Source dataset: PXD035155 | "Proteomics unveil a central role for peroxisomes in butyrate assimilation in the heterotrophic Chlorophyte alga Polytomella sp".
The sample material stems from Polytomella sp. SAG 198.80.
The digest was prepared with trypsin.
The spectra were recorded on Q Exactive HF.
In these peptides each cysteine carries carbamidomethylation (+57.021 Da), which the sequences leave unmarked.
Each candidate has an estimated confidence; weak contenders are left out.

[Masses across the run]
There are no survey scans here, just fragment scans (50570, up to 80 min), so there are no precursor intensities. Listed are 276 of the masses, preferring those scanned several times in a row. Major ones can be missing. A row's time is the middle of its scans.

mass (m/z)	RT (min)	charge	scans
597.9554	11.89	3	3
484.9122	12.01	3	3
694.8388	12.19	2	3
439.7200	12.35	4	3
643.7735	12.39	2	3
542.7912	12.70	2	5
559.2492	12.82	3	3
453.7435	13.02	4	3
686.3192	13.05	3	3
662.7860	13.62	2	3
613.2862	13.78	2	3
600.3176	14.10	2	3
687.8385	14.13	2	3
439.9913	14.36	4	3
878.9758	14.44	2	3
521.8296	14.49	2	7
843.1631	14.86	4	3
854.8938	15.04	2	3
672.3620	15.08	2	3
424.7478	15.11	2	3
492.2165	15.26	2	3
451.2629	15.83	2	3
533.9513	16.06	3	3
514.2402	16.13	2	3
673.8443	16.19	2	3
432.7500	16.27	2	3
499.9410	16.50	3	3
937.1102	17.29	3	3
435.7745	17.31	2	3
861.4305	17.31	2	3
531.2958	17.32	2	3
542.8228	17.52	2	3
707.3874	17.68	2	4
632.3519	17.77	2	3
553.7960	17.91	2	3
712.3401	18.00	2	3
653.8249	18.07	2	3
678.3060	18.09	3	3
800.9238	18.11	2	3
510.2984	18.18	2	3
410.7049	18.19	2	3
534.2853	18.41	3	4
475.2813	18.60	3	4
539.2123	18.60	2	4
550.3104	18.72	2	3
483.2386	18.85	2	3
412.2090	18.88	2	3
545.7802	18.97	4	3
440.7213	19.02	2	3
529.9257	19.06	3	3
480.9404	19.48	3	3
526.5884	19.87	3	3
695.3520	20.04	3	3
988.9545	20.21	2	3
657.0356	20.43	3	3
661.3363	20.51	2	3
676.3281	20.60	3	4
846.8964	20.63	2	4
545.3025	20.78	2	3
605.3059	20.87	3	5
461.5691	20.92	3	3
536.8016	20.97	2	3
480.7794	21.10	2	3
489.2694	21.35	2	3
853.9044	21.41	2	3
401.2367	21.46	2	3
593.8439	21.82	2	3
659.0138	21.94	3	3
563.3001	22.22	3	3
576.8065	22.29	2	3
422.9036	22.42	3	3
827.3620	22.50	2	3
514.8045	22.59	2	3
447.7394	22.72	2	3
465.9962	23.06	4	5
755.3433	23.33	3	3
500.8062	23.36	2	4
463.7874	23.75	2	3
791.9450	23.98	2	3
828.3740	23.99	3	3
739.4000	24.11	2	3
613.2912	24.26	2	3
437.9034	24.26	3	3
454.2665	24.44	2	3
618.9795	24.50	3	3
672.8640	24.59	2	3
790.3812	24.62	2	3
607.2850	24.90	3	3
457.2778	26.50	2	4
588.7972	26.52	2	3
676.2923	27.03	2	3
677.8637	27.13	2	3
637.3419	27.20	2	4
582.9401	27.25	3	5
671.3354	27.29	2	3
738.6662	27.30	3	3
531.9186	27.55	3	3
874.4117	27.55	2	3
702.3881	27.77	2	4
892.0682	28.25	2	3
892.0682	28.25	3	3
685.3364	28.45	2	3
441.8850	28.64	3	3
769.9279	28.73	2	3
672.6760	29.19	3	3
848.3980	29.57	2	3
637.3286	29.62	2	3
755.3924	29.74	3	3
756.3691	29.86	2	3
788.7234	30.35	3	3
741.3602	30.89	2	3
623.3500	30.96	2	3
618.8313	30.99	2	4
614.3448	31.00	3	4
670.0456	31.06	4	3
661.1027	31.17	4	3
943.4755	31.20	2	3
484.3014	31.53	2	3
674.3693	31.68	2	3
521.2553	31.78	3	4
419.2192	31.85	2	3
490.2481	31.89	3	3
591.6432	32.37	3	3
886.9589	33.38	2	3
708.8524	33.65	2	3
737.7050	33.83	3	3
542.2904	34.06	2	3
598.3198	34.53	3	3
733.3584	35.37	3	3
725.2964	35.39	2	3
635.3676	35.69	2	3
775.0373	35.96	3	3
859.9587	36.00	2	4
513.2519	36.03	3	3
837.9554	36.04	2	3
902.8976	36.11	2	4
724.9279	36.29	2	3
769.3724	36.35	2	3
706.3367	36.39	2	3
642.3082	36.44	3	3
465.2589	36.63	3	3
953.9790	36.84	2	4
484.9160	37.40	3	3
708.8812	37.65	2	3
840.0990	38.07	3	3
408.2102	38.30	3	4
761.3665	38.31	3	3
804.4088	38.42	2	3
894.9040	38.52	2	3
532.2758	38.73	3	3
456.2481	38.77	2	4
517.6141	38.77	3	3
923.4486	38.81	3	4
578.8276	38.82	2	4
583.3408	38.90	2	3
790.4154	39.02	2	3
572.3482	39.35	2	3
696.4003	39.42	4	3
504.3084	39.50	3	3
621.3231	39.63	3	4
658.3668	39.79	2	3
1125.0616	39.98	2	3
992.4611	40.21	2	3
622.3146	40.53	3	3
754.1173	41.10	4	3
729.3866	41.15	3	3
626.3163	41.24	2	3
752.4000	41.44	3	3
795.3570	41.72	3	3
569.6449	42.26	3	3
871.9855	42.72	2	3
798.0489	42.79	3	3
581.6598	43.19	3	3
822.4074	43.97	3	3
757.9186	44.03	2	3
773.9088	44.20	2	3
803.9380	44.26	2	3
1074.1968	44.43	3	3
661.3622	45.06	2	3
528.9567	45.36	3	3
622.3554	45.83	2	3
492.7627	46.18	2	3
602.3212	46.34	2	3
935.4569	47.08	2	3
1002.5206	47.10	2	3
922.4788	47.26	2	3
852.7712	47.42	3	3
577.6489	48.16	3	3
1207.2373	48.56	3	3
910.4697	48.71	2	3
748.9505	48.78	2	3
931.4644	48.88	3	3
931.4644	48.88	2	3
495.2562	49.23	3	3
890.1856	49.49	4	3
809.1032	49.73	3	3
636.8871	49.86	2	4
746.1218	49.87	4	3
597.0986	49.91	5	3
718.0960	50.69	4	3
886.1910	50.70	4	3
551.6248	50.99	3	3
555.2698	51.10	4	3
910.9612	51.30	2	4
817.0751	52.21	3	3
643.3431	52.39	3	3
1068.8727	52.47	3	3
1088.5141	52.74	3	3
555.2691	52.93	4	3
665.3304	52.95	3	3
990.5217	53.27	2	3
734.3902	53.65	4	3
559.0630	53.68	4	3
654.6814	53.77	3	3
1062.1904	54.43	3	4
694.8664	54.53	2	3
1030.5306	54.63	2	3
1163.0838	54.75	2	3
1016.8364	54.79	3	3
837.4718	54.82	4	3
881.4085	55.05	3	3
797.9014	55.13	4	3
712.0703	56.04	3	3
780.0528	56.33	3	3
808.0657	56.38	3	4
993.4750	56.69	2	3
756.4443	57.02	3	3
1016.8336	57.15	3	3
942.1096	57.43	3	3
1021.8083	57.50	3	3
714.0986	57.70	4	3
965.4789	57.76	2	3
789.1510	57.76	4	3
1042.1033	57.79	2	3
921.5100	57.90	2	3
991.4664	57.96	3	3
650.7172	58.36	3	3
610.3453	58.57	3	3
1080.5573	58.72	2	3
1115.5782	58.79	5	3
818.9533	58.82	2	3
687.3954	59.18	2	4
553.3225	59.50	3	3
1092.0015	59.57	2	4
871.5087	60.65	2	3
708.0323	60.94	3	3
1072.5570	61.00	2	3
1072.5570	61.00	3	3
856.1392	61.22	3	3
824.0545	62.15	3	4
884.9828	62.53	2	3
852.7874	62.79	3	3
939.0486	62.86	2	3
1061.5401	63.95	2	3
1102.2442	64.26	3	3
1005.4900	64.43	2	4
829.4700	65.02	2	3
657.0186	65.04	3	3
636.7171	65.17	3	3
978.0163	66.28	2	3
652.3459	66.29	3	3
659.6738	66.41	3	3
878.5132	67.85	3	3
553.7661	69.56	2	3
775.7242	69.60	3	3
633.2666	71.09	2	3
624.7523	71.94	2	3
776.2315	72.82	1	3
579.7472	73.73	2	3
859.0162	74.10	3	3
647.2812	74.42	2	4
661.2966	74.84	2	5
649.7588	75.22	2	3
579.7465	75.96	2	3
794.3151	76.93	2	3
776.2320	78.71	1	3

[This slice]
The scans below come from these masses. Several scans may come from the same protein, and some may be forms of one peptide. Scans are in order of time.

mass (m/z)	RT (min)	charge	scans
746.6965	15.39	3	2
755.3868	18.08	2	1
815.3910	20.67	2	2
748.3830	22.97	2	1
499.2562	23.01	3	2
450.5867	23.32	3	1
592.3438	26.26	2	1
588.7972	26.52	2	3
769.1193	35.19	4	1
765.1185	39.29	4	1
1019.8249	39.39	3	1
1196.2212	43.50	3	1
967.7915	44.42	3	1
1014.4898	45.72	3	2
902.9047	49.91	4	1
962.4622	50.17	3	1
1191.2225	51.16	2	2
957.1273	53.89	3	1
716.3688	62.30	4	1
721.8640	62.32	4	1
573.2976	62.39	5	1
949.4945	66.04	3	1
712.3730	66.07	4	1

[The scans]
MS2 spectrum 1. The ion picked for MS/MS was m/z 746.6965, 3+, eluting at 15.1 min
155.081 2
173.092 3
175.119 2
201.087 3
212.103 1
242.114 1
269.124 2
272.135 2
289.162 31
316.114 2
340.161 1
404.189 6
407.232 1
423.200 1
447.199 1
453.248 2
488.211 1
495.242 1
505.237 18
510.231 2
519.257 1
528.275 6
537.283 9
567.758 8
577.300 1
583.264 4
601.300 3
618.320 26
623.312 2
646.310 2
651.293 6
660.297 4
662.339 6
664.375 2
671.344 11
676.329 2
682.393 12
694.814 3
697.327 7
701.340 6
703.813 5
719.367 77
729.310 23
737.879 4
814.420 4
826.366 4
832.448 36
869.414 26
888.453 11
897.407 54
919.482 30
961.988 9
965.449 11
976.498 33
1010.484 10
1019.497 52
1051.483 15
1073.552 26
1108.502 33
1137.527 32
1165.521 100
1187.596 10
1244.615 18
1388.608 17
Possible sequences:
#1 AEDEQRPAPGGGPGSLTLTDNR	very high
From: Citrate synthase (PPAR00522_LOCUS16963, A0A7S0VEM7, Polytomella parva)
Fragment ions: {"b12+": 1165.521, "y6+": 719.367, "b8+": 897.407, "y20++": 1019.497, "y7+": 832.448, "y9+": 976.498, "b11+": 1108.502, "a12+": 1137.527, "y2+": 289.162, "y8+": 919.482, "y5+": 618.320, "y10+": 1073.552, "a8+": 869.414, "b6+": 729.310, "y4+": 505.237, "y13+": 1244.615, "b15-H2O+": 1388.608, "b10+": 1051.483, "y18-H2O++": 888.453, "y14++": 671.344, "y20-H2O++": 1010.484, "y12+": 1187.596, "y19++": 961.988, "y10++": 537.283, "y3+": 404.189, "y10-H2O++": 528.275, "y14-H2O++": 662.339, "b14-H2O++": 651.293, "b15++": 703.813, "b14++": 660.297, "b12++": 583.264, "b7+": 826.366, "b2+": 201.087, "a2+": 173.092, "y5-NH3+": 601.300, "b15-H2O++": 694.814, "y2-NH3+": 272.135, "int(PGGG)": 269.124, "int(PG)": 155.081, "y1+": 175.119, "b3+": 316.114, "y4-NH3+": 488.211, "int(PGG)": 212.103, "int(PGGGPG)": 423.200, "int(PGS)": 242.114}

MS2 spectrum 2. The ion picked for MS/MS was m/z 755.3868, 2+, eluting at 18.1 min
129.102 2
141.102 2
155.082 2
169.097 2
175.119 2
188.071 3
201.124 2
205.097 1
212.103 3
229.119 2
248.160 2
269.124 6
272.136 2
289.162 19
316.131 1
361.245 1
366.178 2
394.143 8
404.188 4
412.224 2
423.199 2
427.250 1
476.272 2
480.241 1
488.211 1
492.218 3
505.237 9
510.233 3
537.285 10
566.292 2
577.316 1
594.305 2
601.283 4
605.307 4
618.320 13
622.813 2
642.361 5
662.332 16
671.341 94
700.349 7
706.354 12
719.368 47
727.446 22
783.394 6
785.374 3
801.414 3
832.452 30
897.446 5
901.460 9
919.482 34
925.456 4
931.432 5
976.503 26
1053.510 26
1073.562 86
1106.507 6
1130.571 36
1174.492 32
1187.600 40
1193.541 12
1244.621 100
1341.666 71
Relative to scan 1, the neutral mass is about 728.31 Da lighter. Recurring here: that scan's y7+, y8+, y9+, y10+, y10++, y12+, y13+ and y14++. Moved by the same mass: scan 1's b8+ to 169.097 (b2+ here).
Possible sequences:
#1 PAPGGGPGSLTLTDNR	very high
From: Citrate synthase (PPAR00522_LOCUS16963, A0A7S0VEM7, Polytomella parva)
Fragment ions: {"y13+": 1244.621, "y14++": 671.341, "y10+": 1073.562, "y14+": 1341.666, "y6+": 719.368, "y12+": 1187.600, "y11+": 1130.571, "y8+": 919.482, "y7+": 832.452, "y9+": 976.503, "y2+": 289.162, "y14-H2O++": 662.332, "y5+": 618.320, "y10++": 537.285, "y4+": 505.237, "int(PGGG)": 269.124, "y3+": 404.188, "int(PGG)": 212.103, "int(SL)": 201.124, "int(PGGGPG)": 423.199, "b2+": 169.097, "y1+": 175.119, "y13++": 622.813, "y12++": 594.305, "a2+": 141.102, "y2-NH3+": 272.136, "int(PG)": 155.082, "int(PGGGP)": 366.178, "y4-NH3+": 488.211, "y9-NH3++": 480.241}

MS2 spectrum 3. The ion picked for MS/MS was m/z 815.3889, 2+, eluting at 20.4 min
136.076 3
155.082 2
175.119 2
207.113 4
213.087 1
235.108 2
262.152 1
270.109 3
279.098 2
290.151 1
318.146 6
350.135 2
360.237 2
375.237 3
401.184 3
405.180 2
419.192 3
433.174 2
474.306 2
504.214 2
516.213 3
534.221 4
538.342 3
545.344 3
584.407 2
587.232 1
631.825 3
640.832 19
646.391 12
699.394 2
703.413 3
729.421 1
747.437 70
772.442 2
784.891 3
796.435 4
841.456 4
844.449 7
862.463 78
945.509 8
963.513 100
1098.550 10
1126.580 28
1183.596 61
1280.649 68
Possible sequences:
#1 AYDPGYTN(+0.98)TTAVISR	very high
From: Citrate synthase (PPAR00522_LOCUS16963, A0A7S0VEM7, Polytomella parva)
Fragment ions: {"y9+": 963.513, "y8+": 862.463, "y7+": 747.437, "y12+": 1280.649, "y11+": 1183.596, "y10+": 1126.580, "y12++": 640.832, "y6+": 646.391, "y9-H2O+": 945.509, "y8-H2O+": 844.449, "int(PGY)": 318.146, "int(PGYTN(+0.98))": 534.221, "a2+": 207.113, "int(DPG)": 270.109, "imm(Y)": 136.076, "y5+": 545.344, "int(PGYT)": 419.192, "y12-H2O++": 631.825, "y3+": 375.237, "b5+": 504.214, "int(PG)": 155.082, "y1+": 175.119, "y4+": 474.306, "b3+": 350.135, "int(YD)": 279.098, "b2+": 235.108, "int(YDPG)": 433.174, "int(DP)": 213.087, "y2+": 262.152, "y7-H2O+": 729.421}

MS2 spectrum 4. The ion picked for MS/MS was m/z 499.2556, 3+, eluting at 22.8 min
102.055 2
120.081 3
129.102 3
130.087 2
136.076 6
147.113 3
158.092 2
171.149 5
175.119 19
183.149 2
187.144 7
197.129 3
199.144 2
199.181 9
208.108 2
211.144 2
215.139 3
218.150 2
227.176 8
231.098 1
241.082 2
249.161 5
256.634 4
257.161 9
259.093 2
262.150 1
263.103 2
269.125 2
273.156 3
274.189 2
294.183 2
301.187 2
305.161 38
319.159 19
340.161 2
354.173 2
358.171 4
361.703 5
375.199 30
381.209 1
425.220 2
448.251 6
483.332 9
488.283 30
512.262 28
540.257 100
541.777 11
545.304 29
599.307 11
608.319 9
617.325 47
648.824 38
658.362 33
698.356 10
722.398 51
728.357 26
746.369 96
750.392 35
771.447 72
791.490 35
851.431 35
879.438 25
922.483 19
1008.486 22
Possible sequences:
#1 YRGYPIEEIAER	very high
From: Citrate synthase (PPAR00522_LOCUS16963, A0A7S0VEM7, Polytomella parva)
Fragment ions: {"b4+": 540.257, "y6+": 746.369, "a6+": 722.398, "y5+": 617.325, "b6+": 750.392, "y3+": 375.199, "y4+": 488.283, "a4+": 512.262, "y6-H2O+": 728.357, "b7+": 879.438, "b8+": 1008.486, "y1+": 175.119, "b5++": 319.159, "imm(Y)": 136.076, "y3-NH3+": 358.171, "int(PI-CO)": 183.149, "imm(E)": 102.055, "int(EE)": 259.093, "y1-NH3+": 158.092, "int(EE-H2O)": 241.082, "int(PI)": 211.144, "int(EE-CO)": 231.098}

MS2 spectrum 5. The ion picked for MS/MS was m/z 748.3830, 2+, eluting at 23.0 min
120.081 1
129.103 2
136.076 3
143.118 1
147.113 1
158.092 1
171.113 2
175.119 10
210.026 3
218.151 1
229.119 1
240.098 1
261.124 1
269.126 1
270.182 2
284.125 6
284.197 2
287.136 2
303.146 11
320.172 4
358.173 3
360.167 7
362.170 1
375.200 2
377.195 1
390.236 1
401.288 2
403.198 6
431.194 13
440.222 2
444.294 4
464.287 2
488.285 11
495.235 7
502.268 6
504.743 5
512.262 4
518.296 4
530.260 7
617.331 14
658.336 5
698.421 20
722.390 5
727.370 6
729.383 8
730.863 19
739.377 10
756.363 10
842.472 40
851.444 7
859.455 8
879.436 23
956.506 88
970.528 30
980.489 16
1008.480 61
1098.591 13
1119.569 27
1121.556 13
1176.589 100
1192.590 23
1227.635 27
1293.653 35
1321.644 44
Same neutral mass as scan 4, in a different charge state and at about the same time. Shared peaks include scan 4's b7+, b8+, y1+, y3+, y4+ and y5+.
Possible sequences:
#1 YRGYPIEEIAER	very high
From: Citrate synthase (PPAR00522_LOCUS16963, A0A7S0VEM7, Polytomella parva)
Fragment ions: {"y10+": 1176.589, "y8+": 956.506, "b8+": 1008.480, "b11+": 1321.644, "a11+": 1293.653, "y9+": 1119.569, "b10+": 1192.590, "b7+": 879.436, "a8+": 980.489, "y5+": 617.331, "b9+": 1121.556, "y4+": 488.285, "b2-NH3+": 303.146, "p-H2O++": 739.377, "y1+": 175.119, "y7+": 859.455, "b3-NH3+": 360.167, "a7+": 851.444, "y11-NH3++": 658.336, "b8++": 504.743, "b2+": 320.172, "imm(Y)": 136.076, "y3-NH3+": 358.173, "y3+": 375.200, "b7++": 440.222, "y2-NH3+": 287.136, "b3+": 377.195, "int(YP)": 261.124, "y1-NH3+": 158.092}

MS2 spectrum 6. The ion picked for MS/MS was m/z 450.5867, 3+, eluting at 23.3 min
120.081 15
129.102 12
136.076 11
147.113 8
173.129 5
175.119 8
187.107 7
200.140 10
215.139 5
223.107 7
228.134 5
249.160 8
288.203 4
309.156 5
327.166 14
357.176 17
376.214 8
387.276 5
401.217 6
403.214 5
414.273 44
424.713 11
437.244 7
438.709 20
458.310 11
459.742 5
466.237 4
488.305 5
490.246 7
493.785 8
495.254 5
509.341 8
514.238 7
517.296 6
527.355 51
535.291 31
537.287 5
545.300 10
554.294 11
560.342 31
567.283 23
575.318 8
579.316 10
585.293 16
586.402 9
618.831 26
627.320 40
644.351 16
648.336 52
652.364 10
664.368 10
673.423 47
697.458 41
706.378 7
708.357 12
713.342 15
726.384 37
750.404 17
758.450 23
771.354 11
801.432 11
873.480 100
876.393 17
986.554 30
Possible sequences:
#1 ISYIDGDKGILR	very high
From: Citrate synthase (PPAR00522_LOCUS16963, A0A7S0VEM7, Polytomella parva)
Fragment ions: {"y8+": 873.480, "y9+": 986.554, "y11++": 618.831, "y7+": 758.450, "imm(Y)": 136.076, "y4+": 458.310, "b11-H2O++": 579.316, "y5+": 586.402, "y1+": 175.119, "y9++": 493.785, "y10++": 575.318, "y8++": 437.244, "a2+": 173.129, "y2+": 288.203, "b9-H2O++": 466.237}

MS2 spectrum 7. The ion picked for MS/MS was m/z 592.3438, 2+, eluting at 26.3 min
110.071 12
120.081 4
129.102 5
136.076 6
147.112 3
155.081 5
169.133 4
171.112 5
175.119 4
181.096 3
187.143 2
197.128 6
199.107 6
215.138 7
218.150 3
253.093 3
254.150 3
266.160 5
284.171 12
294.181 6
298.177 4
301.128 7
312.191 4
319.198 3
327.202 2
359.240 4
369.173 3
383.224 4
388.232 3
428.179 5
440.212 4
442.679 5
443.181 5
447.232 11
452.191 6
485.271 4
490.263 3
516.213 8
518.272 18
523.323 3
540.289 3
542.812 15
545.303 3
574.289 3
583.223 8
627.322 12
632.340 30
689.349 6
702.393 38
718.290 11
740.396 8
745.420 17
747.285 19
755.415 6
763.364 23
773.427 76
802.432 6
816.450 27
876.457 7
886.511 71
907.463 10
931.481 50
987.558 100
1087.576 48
Possible sequences:
#1 VPTLAALAYHK	very high
From: Citrate synthase (PPAR00522_LOCUS16963, A0A7S0VEM7, Polytomella parva)
Fragment ions: {"y9+": 987.558, "y7+": 773.427, "y8+": 886.511, "y6+": 702.393, "y4+": 518.272, "y10++": 542.812, "y2+": 284.171, "imm(H)": 110.071, "y3+": 447.232, "int(YH)": 301.128, "int(TL)": 215.138, "imm(Y)": 136.076, "int(PT)": 199.107, "int(PTL-H2O)": 294.181, "b2+": 197.128, "int(PT-CO)": 171.112, "y2-H2O+": 266.160, "y1-H2O+": 129.102, "int(PTL)": 312.191, "b3+": 298.177, "a2+": 169.133, "y1+": 147.112, "int(PT-H2O)": 181.096, "int(AALA)": 327.202, "int(TL-CO)": 187.143}

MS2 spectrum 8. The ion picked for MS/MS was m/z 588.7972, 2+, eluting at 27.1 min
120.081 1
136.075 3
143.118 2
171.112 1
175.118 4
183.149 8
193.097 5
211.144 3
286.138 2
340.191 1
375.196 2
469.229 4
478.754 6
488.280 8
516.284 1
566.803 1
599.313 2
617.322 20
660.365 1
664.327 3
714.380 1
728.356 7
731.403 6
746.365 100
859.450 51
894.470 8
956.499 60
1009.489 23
Against scan 4, the neutral mass is about 319.17 Da lighter. The peaks in common include that scan's y1+, y3+, y4+, y5+ and y6+.
Possible sequences:
#1 GYPIEEIAER	very high
From: Citrate synthase (PPAR00522_LOCUS16963, A0A7S0VEM7, Polytomella parva)
Fragment ions: {"y6+": 746.365, "y8+": 956.499, "y7+": 859.450, "y5+": 617.322, "y4+": 488.280, "int(PI-CO)": 183.149, "y6-H2O+": 728.356, "y8++": 478.754, "a2+": 193.097, "y1+": 175.118, "int(PIEE)": 469.229, "imm(Y)": 136.075, "int(PI)": 211.144, "y3+": 375.196, "y5-H2O+": 599.313}

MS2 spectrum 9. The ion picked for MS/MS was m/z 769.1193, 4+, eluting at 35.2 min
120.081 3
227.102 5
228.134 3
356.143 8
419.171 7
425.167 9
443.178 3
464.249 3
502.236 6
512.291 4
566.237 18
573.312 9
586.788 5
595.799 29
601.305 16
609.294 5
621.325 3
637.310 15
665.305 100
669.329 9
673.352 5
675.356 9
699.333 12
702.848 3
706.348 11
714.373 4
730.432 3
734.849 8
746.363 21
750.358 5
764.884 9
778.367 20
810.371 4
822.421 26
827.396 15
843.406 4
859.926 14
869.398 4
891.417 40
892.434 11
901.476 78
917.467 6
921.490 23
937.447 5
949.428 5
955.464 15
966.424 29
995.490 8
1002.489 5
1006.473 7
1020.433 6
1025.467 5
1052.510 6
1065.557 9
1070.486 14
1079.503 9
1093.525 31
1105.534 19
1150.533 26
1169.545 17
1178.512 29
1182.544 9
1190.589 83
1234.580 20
Possible sequences:
#1 RM(+15.99)DFVPEESALNLSAVEVDKDTMAM(+31.99)VK	very low
#2 RM(+15.99)DFVPEESALNLSAVEVDKDTM(+31.99)AMVK	very low
The peaks do not settle the modification site.
From: 40S ribosomal protein S17 (PPAR00522_LOCUS21847, A0A7S0VP61, Polytomella parva), if the peptide is right
Fragment ions (first sequence): {"b5+": 665.305, "b7+": 891.417, "b10+": 1178.512, "y14++": 778.367, "b4+": 566.237, "y10+": 1169.545, "b5-CH4SO+": 601.305, "y8+": 955.464, "b11-H2O++": 637.310, "b7-CH4SO+": 827.396, "y9+": 1070.486, "y12++": 699.333, "int(PEE)": 356.143, "y13++": 734.849, "b3+": 419.171, "b8+": 1020.433, "b4-CH4SO+": 502.236, "b18++": 1002.489, "y8-H2O+": 937.447, "imm(F)": 120.081, "int(PEES)": 443.178}

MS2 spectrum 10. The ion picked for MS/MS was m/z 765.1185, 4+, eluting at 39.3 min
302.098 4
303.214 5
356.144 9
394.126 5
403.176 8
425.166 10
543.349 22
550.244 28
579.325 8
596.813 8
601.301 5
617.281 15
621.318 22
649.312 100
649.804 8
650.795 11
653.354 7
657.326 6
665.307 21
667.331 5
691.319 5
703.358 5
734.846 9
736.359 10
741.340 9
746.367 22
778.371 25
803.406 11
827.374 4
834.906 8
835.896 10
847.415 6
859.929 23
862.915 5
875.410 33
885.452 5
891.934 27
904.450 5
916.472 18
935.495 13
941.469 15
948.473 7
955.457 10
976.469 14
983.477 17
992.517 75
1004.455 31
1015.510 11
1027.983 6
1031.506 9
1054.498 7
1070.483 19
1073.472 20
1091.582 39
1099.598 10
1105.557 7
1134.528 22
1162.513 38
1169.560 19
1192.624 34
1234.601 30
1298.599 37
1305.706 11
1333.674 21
Possible sequences:
#1 RMDFVPEESALNLSAVEVDKDTM(+15.99)AM(+15.99)VK	very high
From: 40S ribosomal protein S17 (PPAR00522_LOCUS21847, A0A7S0VP61, Polytomella parva)
Fragment ions: {"b5+": 649.312, "b10+": 1162.513, "y11+": 1298.599, "b7+": 875.410, "b8+": 1004.455, "y11-CH4SO+": 1234.601, "b4+": 550.244, "y16++": 891.934, "y14++": 778.371, "a5+": 621.318, "b6+": 746.367, "a10+": 1134.528, "y12-CH4SO+": 1333.674, "b9-H2O+": 1073.472, "y10+": 1169.560, "y9+": 1070.483, "y17-CH4SO++": 916.472, "y8+": 955.457, "int(PEE)": 356.144, "y13++": 734.846, "b3+": 403.176, "y15++": 834.906, "y11++": 649.804, "y17++": 948.473, "y10-CH4SO+": 1105.557, "a7+": 847.415, "y7+": 827.374}

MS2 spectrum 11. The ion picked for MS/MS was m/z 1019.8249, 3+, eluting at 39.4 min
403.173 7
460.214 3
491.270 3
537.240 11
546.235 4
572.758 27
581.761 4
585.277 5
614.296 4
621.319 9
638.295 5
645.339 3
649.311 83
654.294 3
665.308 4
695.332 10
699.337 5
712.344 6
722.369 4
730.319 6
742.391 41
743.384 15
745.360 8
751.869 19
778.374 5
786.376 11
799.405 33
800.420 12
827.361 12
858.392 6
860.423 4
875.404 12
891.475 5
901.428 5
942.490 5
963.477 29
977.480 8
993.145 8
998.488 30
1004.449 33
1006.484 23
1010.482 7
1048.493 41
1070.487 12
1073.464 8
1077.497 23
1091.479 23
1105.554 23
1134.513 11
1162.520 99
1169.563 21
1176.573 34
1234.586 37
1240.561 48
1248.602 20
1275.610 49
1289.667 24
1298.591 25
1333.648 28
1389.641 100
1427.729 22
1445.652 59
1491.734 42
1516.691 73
The same neutral mass as scan 10, at another charge and at about the same time. Recurring here: that scan's b7+, b8+, b10+, y7+, y9+, y10+, y11+ and y14++.
Possible sequences:
#1 RMDFVPEESALNLSAVEVDKDTM(+15.99)AM(+15.99)VK	very high
From: 40S ribosomal protein S17 (PPAR00522_LOCUS21847, A0A7S0VP61, Polytomella parva)
Fragment ions: {"b12+": 1389.641, "b10+": 1162.520, "b5+": 649.311, "b11+": 1275.610, "y14-CH4SO+": 1491.734, "b8+": 1004.449, "p-CH4SO+++": 998.488, "b10-H2O++": 572.758, "y11+": 1298.591, "y9-CH4SO+": 1006.484, "y10-CH4SO+": 1105.554, "b9+": 1091.479, "y10+": 1169.563, "b13++": 751.869, "y9+": 1070.487, "b7+": 875.404, "y7+": 827.361, "b9-H2O++": 537.240, "b14-H2O++": 786.376, "b12++": 695.332, "a5+": 621.319, "b9-H2O+": 1073.464, "b3+": 403.173, "b7-NH3+": 858.392, "y6+": 712.344, "y14++": 778.374, "b11++": 638.295, "y10++": 585.277, "y12++": 699.337, "b9++": 546.235, "b10++": 581.761}

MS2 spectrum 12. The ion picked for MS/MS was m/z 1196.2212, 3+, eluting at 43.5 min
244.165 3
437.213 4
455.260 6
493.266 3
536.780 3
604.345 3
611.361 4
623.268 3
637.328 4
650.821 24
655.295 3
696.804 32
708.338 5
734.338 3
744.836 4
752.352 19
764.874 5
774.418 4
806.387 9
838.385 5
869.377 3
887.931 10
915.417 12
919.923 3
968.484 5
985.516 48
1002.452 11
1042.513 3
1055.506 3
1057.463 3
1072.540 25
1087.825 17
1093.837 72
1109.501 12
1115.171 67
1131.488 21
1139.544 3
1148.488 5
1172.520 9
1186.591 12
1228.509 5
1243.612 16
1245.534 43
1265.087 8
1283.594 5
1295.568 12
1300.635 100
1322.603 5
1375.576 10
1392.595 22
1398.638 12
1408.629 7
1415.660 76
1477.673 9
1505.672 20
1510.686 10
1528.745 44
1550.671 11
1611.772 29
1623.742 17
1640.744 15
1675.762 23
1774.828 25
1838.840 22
Possible sequences:
#1 TAAPPNQSLDYSENFLYM(+15.99)LDGGNSPNYRPNPK	high
From: Citrate synthase (PPAR00522_LOCUS16963, A0A7S0VEM7, Polytomella parva)
Fragment ions: {"y12+": 1300.635, "y13+": 1415.660, "y29+++": 1115.171, "y8+": 985.516, "y14+": 1528.745, "y15-CH4SO+": 1611.772, "y9+": 1072.540, "y12++": 650.821, "y15+": 1675.762, "y16+": 1838.840, "y28++": 1623.742, "y11+": 1243.612, "y13-NH3+": 1398.638, "y10+": 1186.591, "y16-CH4SO++": 887.931, "y4+": 455.260, "y15++": 838.385, "y14++": 764.874, "y12-NH3+": 1283.594, "y13++": 708.338, "y8-NH3+": 968.484, "int(PPNQSL)": 637.328, "y5+": 611.361, "y6+": 774.418, "int(PPNQ)": 437.213, "y8++": 493.266, "y16++": 919.923, "y2+": 244.165, "y9++": 536.780}

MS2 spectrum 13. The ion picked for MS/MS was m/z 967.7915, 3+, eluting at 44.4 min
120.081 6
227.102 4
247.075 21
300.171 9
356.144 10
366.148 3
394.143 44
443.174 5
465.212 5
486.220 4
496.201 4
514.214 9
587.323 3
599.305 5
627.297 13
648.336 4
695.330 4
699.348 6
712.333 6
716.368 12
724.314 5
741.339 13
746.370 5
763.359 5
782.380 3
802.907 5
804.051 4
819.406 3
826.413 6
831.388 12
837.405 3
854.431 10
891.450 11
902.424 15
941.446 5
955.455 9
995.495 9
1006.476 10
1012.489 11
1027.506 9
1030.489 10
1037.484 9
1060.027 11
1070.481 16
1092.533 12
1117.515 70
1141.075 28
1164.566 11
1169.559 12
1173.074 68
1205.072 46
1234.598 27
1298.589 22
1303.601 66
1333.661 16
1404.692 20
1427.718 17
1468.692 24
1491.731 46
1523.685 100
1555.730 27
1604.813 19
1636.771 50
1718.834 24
Against scan 10, the neutral mass is about 156.09 Da lighter. Shared peaks include that scan's y8+, y9+, y10+ and y11+. Moved by the same mass: scan 10's b4+ to 394.143 (b3+ here).
Possible sequences:
#1 MDFVPEESALNLSAVEVDKDTM(+15.99)AM(+15.99)VK	high
From: 40S ribosomal protein S17 (PPAR00522_LOCUS21847, A0A7S0VP61, Polytomella parva)
Fragment ions: {"y22-CH4SO++": 1173.074, "y22++": 1205.072, "y14-CH4SO+": 1491.731, "b3+": 394.143, "y11-CH4SO+": 1234.598, "y14+": 1555.730, "y13+": 1468.692, "y11+": 1298.589, "b2+": 247.075, "y13-CH4SO+": 1404.692, "y15-CH4SO+": 1604.813, "y12-CH4SO+": 1333.661, "y9+": 1070.481, "int(PEESAL)": 627.297, "y10+": 1169.559, "y9-CH4SO+": 1006.476, "int(PEE)": 356.144, "y19++": 1027.506, "y8+": 955.455, "int(PEESA)": 514.214, "imm(F)": 120.081, "y6+": 712.333, "y7-CH4SO+": 763.359, "int(PEES)": 443.174, "y6-CH4SO+": 648.336, "a3+": 366.148}

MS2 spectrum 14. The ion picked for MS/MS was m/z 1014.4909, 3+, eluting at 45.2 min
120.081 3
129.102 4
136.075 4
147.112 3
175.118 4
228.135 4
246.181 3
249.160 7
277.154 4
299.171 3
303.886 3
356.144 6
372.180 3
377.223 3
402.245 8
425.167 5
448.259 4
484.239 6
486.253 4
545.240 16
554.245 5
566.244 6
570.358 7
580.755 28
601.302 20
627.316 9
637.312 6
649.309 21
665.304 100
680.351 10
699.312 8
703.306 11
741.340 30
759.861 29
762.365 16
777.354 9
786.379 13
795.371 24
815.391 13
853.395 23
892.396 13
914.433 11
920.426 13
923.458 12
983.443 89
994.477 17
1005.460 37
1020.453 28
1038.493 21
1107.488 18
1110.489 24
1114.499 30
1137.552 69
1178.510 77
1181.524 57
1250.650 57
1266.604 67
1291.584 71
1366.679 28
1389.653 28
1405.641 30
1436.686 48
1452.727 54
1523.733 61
Possible sequences:
#1 RM(+15.99)DFVPEESALNLSAVEVDKDTMAMVK	very high
From: 40S ribosomal protein S17 (PPAR00522_LOCUS21847, A0A7S0VP61, Polytomella parva)
Fragment ions: {"b5+": 665.304, "b10+": 1178.510, "b11+": 1291.584, "y10+": 1137.552, "y11+": 1266.604, "y14+": 1523.733, "y13+": 1436.686, "b12+": 1405.641, "b13++": 759.861, "b25-H2O++": 1389.653, "b10-H2O++": 580.755, "b8+": 1020.453, "y7+": 795.371, "y9+": 1038.493, "b9+": 1107.488, "b6+": 762.365, "b9-H2O++": 545.240, "y8+": 923.458, "y6+": 680.351, "y7-H2O+": 777.354, "int(PEE)": 356.144, "a5+": 637.312, "b4+": 566.244, "b9++": 554.245, "int(LN)": 228.135, "y4+": 448.259, "y1-H2O+": 129.102, "y1+": 147.112, "y3+": 377.223, "imm(F)": 120.081, "int(ALN)": 299.171, "y2+": 246.181}

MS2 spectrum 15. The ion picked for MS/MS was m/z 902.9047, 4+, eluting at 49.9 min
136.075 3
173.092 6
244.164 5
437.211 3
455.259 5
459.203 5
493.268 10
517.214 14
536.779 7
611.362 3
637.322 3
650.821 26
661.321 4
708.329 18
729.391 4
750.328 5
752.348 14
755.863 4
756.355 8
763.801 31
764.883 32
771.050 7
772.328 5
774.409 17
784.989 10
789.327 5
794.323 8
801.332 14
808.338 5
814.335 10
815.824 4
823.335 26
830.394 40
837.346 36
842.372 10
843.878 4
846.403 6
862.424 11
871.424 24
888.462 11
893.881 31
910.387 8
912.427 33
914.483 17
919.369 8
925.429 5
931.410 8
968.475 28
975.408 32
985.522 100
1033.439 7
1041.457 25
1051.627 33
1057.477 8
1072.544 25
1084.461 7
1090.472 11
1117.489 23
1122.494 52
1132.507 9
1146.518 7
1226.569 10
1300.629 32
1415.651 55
Possible sequences:
#1 TAAPPNQSLDYSENFLYMLDGGNSPNYRPNPK, carrying a calcium ion in place of two protons (+37.947 Da) at an undetermined site	low
From: Citrate synthase (PPAR00522_LOCUS16963, A0A7S0VEM7, Polytomella parva), if the peptide is right
Fragment ions: {"y8+": 985.522, "y13+": 1415.651, "y29+++": 1122.494, "y15++": 830.394, "y14++": 764.883, "y12+": 1300.629, "y17++": 968.475, "y12++": 650.821, "y9+": 1072.544, "y13++": 708.329, "y7+": 888.462, "b9-H2O+": 862.424, "y8++": 493.268, "y11-NH3+": 1226.569, "y23+++": 910.387, "y14-NH3++": 756.355, "b10+": 1033.439, "y9++": 536.779, "b2+": 173.092, "b8-NH3+": 750.328, "y4+": 455.259, "y2+": 244.164, "y14-H2O++": 755.863, "y5+": 611.362, "int(PPNQ)": 437.211, "imm(Y)": 136.075}

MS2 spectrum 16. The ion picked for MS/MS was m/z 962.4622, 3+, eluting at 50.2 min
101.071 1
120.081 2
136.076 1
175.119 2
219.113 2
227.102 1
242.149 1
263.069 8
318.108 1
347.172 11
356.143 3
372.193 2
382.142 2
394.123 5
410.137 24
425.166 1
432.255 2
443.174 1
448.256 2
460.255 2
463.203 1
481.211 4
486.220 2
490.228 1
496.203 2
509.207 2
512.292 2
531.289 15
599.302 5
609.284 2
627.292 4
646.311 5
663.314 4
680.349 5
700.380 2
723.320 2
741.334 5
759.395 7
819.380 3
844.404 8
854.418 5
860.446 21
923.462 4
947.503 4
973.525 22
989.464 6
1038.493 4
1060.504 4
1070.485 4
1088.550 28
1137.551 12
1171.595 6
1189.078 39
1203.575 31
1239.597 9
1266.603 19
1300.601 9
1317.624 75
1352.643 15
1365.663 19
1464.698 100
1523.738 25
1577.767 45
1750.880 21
Relative to scan 14, the neutral mass is about 156.09 Da lighter. Shared peaks include scan 14's y4+, y6+, y8+, y9+, y10+, y11+ and y14+. Shifted by that mass: scan 14's b5+ to 509.207 (b4+ here).
Possible sequences:
#1 M(+15.99)DFVPEESALNLSAVEVDKDTMAMVK	high
From: 40S ribosomal protein S17 (PPAR00522_LOCUS21847, A0A7S0VP61, Polytomella parva)
Fragment ions: {"y22++": 1189.078, "y14+": 1523.738, "b3+": 410.137, "y16+": 1750.880, "y12+": 1365.663, "y11+": 1266.603, "y10+": 1137.551, "b2+": 263.069, "y6+": 680.349, "y9+": 1038.493, "y8+": 923.462, "y6-NH3+": 663.314, "int(PEESAL)": 627.292, "a4+": 481.211, "int(PEE)": 356.143, "imm(F)": 120.081, "b4+": 509.207, "y4+": 448.256, "a3+": 382.142, "int(PEES)": 443.174}

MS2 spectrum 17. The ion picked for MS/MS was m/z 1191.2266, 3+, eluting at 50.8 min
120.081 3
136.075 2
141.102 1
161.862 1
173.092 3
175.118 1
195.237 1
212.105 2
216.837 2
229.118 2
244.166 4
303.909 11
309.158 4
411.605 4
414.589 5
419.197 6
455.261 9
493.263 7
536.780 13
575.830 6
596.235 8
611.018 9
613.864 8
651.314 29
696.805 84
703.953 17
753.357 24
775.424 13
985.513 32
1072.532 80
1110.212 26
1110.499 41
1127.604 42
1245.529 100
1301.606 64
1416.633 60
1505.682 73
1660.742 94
Relative to scan 12, this peptide measures about 14.98 Da lighter. The peaks in common include scan 12's y2+, y4+, y8+, y8++ and y9++. Moved by the same mass: that scan's y15+ to 1660.742.
Possible sequences:
#1 TAAPPNQSLDYSENFLYMLDGGN(+0.98)SPNYRPNPK	high
From: Citrate synthase (PPAR00522_LOCUS16963, A0A7S0VEM7, Polytomella parva)
Fragment ions: {"y15+": 1660.742, "y12+": 1301.606, "y13+": 1416.633, "y8+": 985.513, "y12++": 651.314, "y9++": 536.780, "y4+": 455.261, "y8++": 493.263, "y2+": 244.166, "b2+": 173.092, "imm(F)": 120.081, "imm(Y)": 136.075}

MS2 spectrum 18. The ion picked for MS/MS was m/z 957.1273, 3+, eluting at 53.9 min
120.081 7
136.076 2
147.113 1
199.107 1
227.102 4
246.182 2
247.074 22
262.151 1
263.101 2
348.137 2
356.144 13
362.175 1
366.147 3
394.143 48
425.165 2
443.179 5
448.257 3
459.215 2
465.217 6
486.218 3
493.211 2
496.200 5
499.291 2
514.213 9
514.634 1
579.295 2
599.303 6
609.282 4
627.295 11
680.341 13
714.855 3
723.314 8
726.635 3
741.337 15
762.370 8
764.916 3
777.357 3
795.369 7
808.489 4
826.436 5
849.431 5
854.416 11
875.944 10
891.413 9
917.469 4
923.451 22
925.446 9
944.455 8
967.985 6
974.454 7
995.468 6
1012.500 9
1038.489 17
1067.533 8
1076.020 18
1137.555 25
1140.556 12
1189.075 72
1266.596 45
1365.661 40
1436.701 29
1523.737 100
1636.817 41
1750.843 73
Against scan 16, this peptide measures about 16.00 Da lighter. Recurring here: scan 16's y8+, y9+, y10+, y11+, y12+, y14+, y16+ and y22++. Moved by the same mass: that scan's b3+ to 394.143, b4+ to 493.211.
Possible sequences:
#1 MDFVPEESALNLSAVEVDKDTMAMVK	very high
From: 40S ribosomal protein S17 (PPAR00522_LOCUS21847, A0A7S0VP61, Polytomella parva)
Fragment ions: {"y14+": 1523.737, "y16+": 1750.843, "y22++": 1189.075, "b3+": 394.143, "y11+": 1266.596, "y15+": 1636.817, "y12+": 1365.661, "y13+": 1436.701, "y10+": 1137.555, "y8+": 923.451, "b2+": 247.074, "y20++": 1076.020, "y9+": 1038.489, "int(PEE)": 356.144, "y6+": 680.341, "y21++": 1140.556, "int(PEESAL)": 627.295, "y16++": 875.944, "int(PEESA)": 514.213, "y14++": 762.370, "y20-NH3++": 1067.533, "y7+": 795.369, "imm(F)": 120.081, "a4+": 465.217, "y18++": 967.985, "int(PE)": 227.102, "y7-H2O+": 777.357, "a3+": 366.147, "y4+": 448.257, "y5+": 579.295, "b4+": 493.211, "y2+": 246.182, "int(DF)": 263.101, "int(PE-CO)": 199.107, "y1+": 147.113}

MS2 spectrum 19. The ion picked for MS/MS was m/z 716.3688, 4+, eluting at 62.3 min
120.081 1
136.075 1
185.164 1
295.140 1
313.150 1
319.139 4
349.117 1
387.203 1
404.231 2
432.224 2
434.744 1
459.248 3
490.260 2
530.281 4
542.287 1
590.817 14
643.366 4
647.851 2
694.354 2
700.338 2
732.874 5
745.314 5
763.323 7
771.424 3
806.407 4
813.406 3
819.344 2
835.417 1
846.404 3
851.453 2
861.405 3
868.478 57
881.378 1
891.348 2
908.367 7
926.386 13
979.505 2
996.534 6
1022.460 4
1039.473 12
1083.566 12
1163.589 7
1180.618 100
Possible sequences:
#1 SNM(+15.99)LETAYLVLFGNLPSQPQLAHFR	very high
From: Citrate synthase (PPAR00522_LOCUS16963, A0A7S0VEM7, Polytomella parva)
Fragment ions: {"y10+": 1180.618, "y7+": 868.478, "y10++": 590.817, "b8+": 926.386, "b9+": 1039.473, "y9+": 1083.566, "b8-H2O+": 908.367, "b7+": 763.323, "y10-NH3+": 1163.589, "y8+": 996.534, "b7-H2O+": 745.314, "y4+": 530.281, "int(FGN)": 319.139, "b9-NH3+": 1022.460, "y5+": 643.366, "y6+": 771.424, "y3+": 459.248, "y8-NH3++": 490.260, "y8-NH3+": 979.505, "y7-NH3+": 851.453, "int(LFGN)": 432.224, "y9++": 542.287, "imm(F)": 120.081, "int(PSQ-H2O)": 295.140, "y7++": 434.744, "imm(Y)": 136.075, "b3+": 349.117, "int(PSQ)": 313.150}

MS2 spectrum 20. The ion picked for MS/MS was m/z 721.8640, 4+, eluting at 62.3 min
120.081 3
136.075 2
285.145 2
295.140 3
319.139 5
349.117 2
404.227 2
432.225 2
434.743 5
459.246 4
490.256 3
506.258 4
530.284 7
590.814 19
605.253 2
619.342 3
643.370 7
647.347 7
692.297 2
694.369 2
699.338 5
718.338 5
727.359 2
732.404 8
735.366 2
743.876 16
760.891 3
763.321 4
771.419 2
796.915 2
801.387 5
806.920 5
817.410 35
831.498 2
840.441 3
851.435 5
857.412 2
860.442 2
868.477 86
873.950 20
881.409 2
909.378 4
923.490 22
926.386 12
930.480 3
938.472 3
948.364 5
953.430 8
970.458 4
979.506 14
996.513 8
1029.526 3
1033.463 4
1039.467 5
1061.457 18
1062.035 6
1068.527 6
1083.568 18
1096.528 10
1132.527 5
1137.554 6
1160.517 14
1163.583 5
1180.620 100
Possible sequences: unidentified

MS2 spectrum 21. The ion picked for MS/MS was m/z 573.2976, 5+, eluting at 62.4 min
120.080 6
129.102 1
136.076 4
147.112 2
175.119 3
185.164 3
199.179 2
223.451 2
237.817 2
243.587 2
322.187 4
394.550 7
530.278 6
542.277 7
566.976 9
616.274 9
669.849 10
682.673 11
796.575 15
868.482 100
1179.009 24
Possible sequences:
#1 SNM(+15.99)LETAYLVLFGNLPSQPQLAHFR	low
From: Citrate synthase (PPAR00522_LOCUS16963, A0A7S0VEM7, Polytomella parva), if the peptide is right
Fragment ions: {"y7+": 868.482, "y4+": 530.278, "imm(F)": 120.080, "imm(Y)": 136.076, "y2+": 322.187, "y1+": 175.119}

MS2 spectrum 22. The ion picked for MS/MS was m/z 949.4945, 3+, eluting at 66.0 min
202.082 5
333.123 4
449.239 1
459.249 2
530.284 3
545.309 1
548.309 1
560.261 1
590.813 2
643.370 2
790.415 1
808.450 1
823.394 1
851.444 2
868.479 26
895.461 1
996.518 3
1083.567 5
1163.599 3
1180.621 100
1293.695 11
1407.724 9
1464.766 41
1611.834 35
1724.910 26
Relative to scan 19, this peptide measures about 15.98 Da lighter. Recurring here: scan 19's y3+, y4+, y5+, y7+, y9+, y10+ and y10++.
Possible sequences:
#1 SNMLETAYLVLFGNLPSQPQLAHFR	very high
From: Citrate synthase (PPAR00522_LOCUS16963, A0A7S0VEM7, Polytomella parva)
Fragment ions: {"y10+": 1180.621, "y13+": 1464.766, "y14+": 1611.834, "y7+": 868.479, "y15+": 1724.910, "y11+": 1293.695, "y9+": 1083.567, "b2+": 202.082, "b3+": 333.123, "y10-NH3+": 1163.599, "y4+": 530.284, "y5+": 643.370, "y10++": 590.813, "y3+": 459.249, "y7-NH3+": 851.444, "int(TAYL)": 449.239}

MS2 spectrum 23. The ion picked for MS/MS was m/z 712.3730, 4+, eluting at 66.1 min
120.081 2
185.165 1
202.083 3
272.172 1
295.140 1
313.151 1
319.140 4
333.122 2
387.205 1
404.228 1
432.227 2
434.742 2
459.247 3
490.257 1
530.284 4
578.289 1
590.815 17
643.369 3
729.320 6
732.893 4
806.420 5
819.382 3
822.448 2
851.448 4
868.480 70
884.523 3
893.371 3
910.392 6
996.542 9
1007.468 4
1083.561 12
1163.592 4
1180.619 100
The same neutral mass as scan 22, at another charge and at about the same time. The peaks in common include that scan's b3+, y3+, y4+, y5+, y7+, y9+, y10+ and y10++.
Possible sequences:
#1 SNMLETAYLVLFGNLPSQPQLAHFR	very high
From: Citrate synthase (PPAR00522_LOCUS16963, A0A7S0VEM7, Polytomella parva)
Fragment ions: {"y10+": 1180.619, "y7+": 868.480, "y10++": 590.815, "y9+": 1083.561, "y8+": 996.542, "b8+": 910.392, "b7-H2O+": 729.320, "y14++": 806.420, "y4+": 530.284, "y10-NH3+": 1163.592, "y13++": 732.893, "int(FGN)": 319.140, "y7-NH3+": 851.448, "y5+": 643.369, "b8-NH3+": 893.371, "y3+": 459.247, "b2+": 202.083, "y7++": 434.742, "int(LFGN)": 432.227, "imm(F)": 120.081, "b3+": 333.122, "y8-NH3++": 490.257, "int(PSQ-H2O)": 295.140, "int(PSQ)": 313.151}

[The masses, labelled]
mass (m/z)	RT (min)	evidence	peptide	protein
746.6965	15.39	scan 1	AEDEQRPAPGGGPGSLTLTDNR	Citrate synthase (A0A7S0VEM7)
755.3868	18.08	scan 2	PAPGGGPGSLTLTDNR	Citrate synthase (A0A7S0VEM7)
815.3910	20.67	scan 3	AYDPGYTN(+0.98)TTAVISR	Citrate synthase (A0A7S0VEM7)
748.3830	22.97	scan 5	YRGYPIEEIAER	Citrate synthase (A0A7S0VEM7)
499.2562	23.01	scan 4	YRGYPIEEIAER	Citrate synthase (A0A7S0VEM7)
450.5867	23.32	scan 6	ISYIDGDKGILR	Citrate synthase (A0A7S0VEM7)
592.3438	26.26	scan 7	VPTLAALAYHK	Citrate synthase (A0A7S0VEM7)
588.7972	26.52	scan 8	GYPIEEIAER	Citrate synthase (A0A7S0VEM7)
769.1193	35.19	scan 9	RM(+15.99)DFVPEESALNLSAVEVDKDTMAM(+31.99)VK (only a guess)	40S ribosomal protein S17 (A0A7S0VP61), if the peptide is right
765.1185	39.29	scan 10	RMDFVPEESALNLSAVEVDKDTM(+15.99)AM(+15.99)VK	40S ribosomal protein S17 (A0A7S0VP61)
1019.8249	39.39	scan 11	RMDFVPEESALNLSAVEVDKDTM(+15.99)AM(+15.99)VK	40S ribosomal protein S17 (A0A7S0VP61)
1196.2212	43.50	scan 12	TAAPPNQSLDYSENFLYM(+15.99)LDGGNSPNYRPNPK	Citrate synthase (A0A7S0VEM7)
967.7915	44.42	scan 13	MDFVPEESALNLSAVEVDKDTM(+15.99)AM(+15.99)VK	40S ribosomal protein S17 (A0A7S0VP61)
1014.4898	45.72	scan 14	RM(+15.99)DFVPEESALNLSAVEVDKDTMAMVK	40S ribosomal protein S17 (A0A7S0VP61)
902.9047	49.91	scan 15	TAAPPNQSLDYSENFLYMLDGGNSPNYRPNPK plus a calcium ion in place of two protons (+37.947 Da), site not determined (only a guess)	Citrate synthase (A0A7S0VEM7), if the peptide is right
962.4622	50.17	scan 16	M(+15.99)DFVPEESALNLSAVEVDKDTMAMVK	40S ribosomal protein S17 (A0A7S0VP61)
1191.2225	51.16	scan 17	TAAPPNQSLDYSENFLYMLDGGN(+0.98)SPNYRPNPK	Citrate synthase (A0A7S0VEM7)
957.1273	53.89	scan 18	MDFVPEESALNLSAVEVDKDTMAMVK	40S ribosomal protein S17 (A0A7S0VP61)
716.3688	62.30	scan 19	SNM(+15.99)LETAYLVLFGNLPSQPQLAHFR	Citrate synthase (A0A7S0VEM7)
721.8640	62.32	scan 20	unknown	-
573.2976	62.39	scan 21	SNM(+15.99)LETAYLVLFGNLPSQPQLAHFR (uncertain)	Citrate synthase (A0A7S0VEM7), if the peptide is right
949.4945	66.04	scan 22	SNMLETAYLVLFGNLPSQPQLAHFR	Citrate synthase (A0A7S0VEM7)
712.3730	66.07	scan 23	SNMLETAYLVLFGNLPSQPQLAHFR	Citrate synthase (A0A7S0VEM7)

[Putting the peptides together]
- Scans 1, 2, 3, 4, 5, 6, 7, 8, 12, 17, 19, 22 and 23: 9 peptides of Citrate synthase (PPAR00522_LOCUS16963, A0A7S0VEM7, Polytomella parva). These scans cover residues 18-39, 73-136, 207-217 and 222-253 of its 491 residues. Scans 15 and 21 may belong here too.
- Scans 10, 11, 13, 14, 16 and 18: 2 peptides of 40S ribosomal protein S17 (PPAR00522_LOCUS21847, A0A7S0VP61, Polytomella parva). These scans cover residues 81-107 of its 130 residues. Scan 9 may belong here too.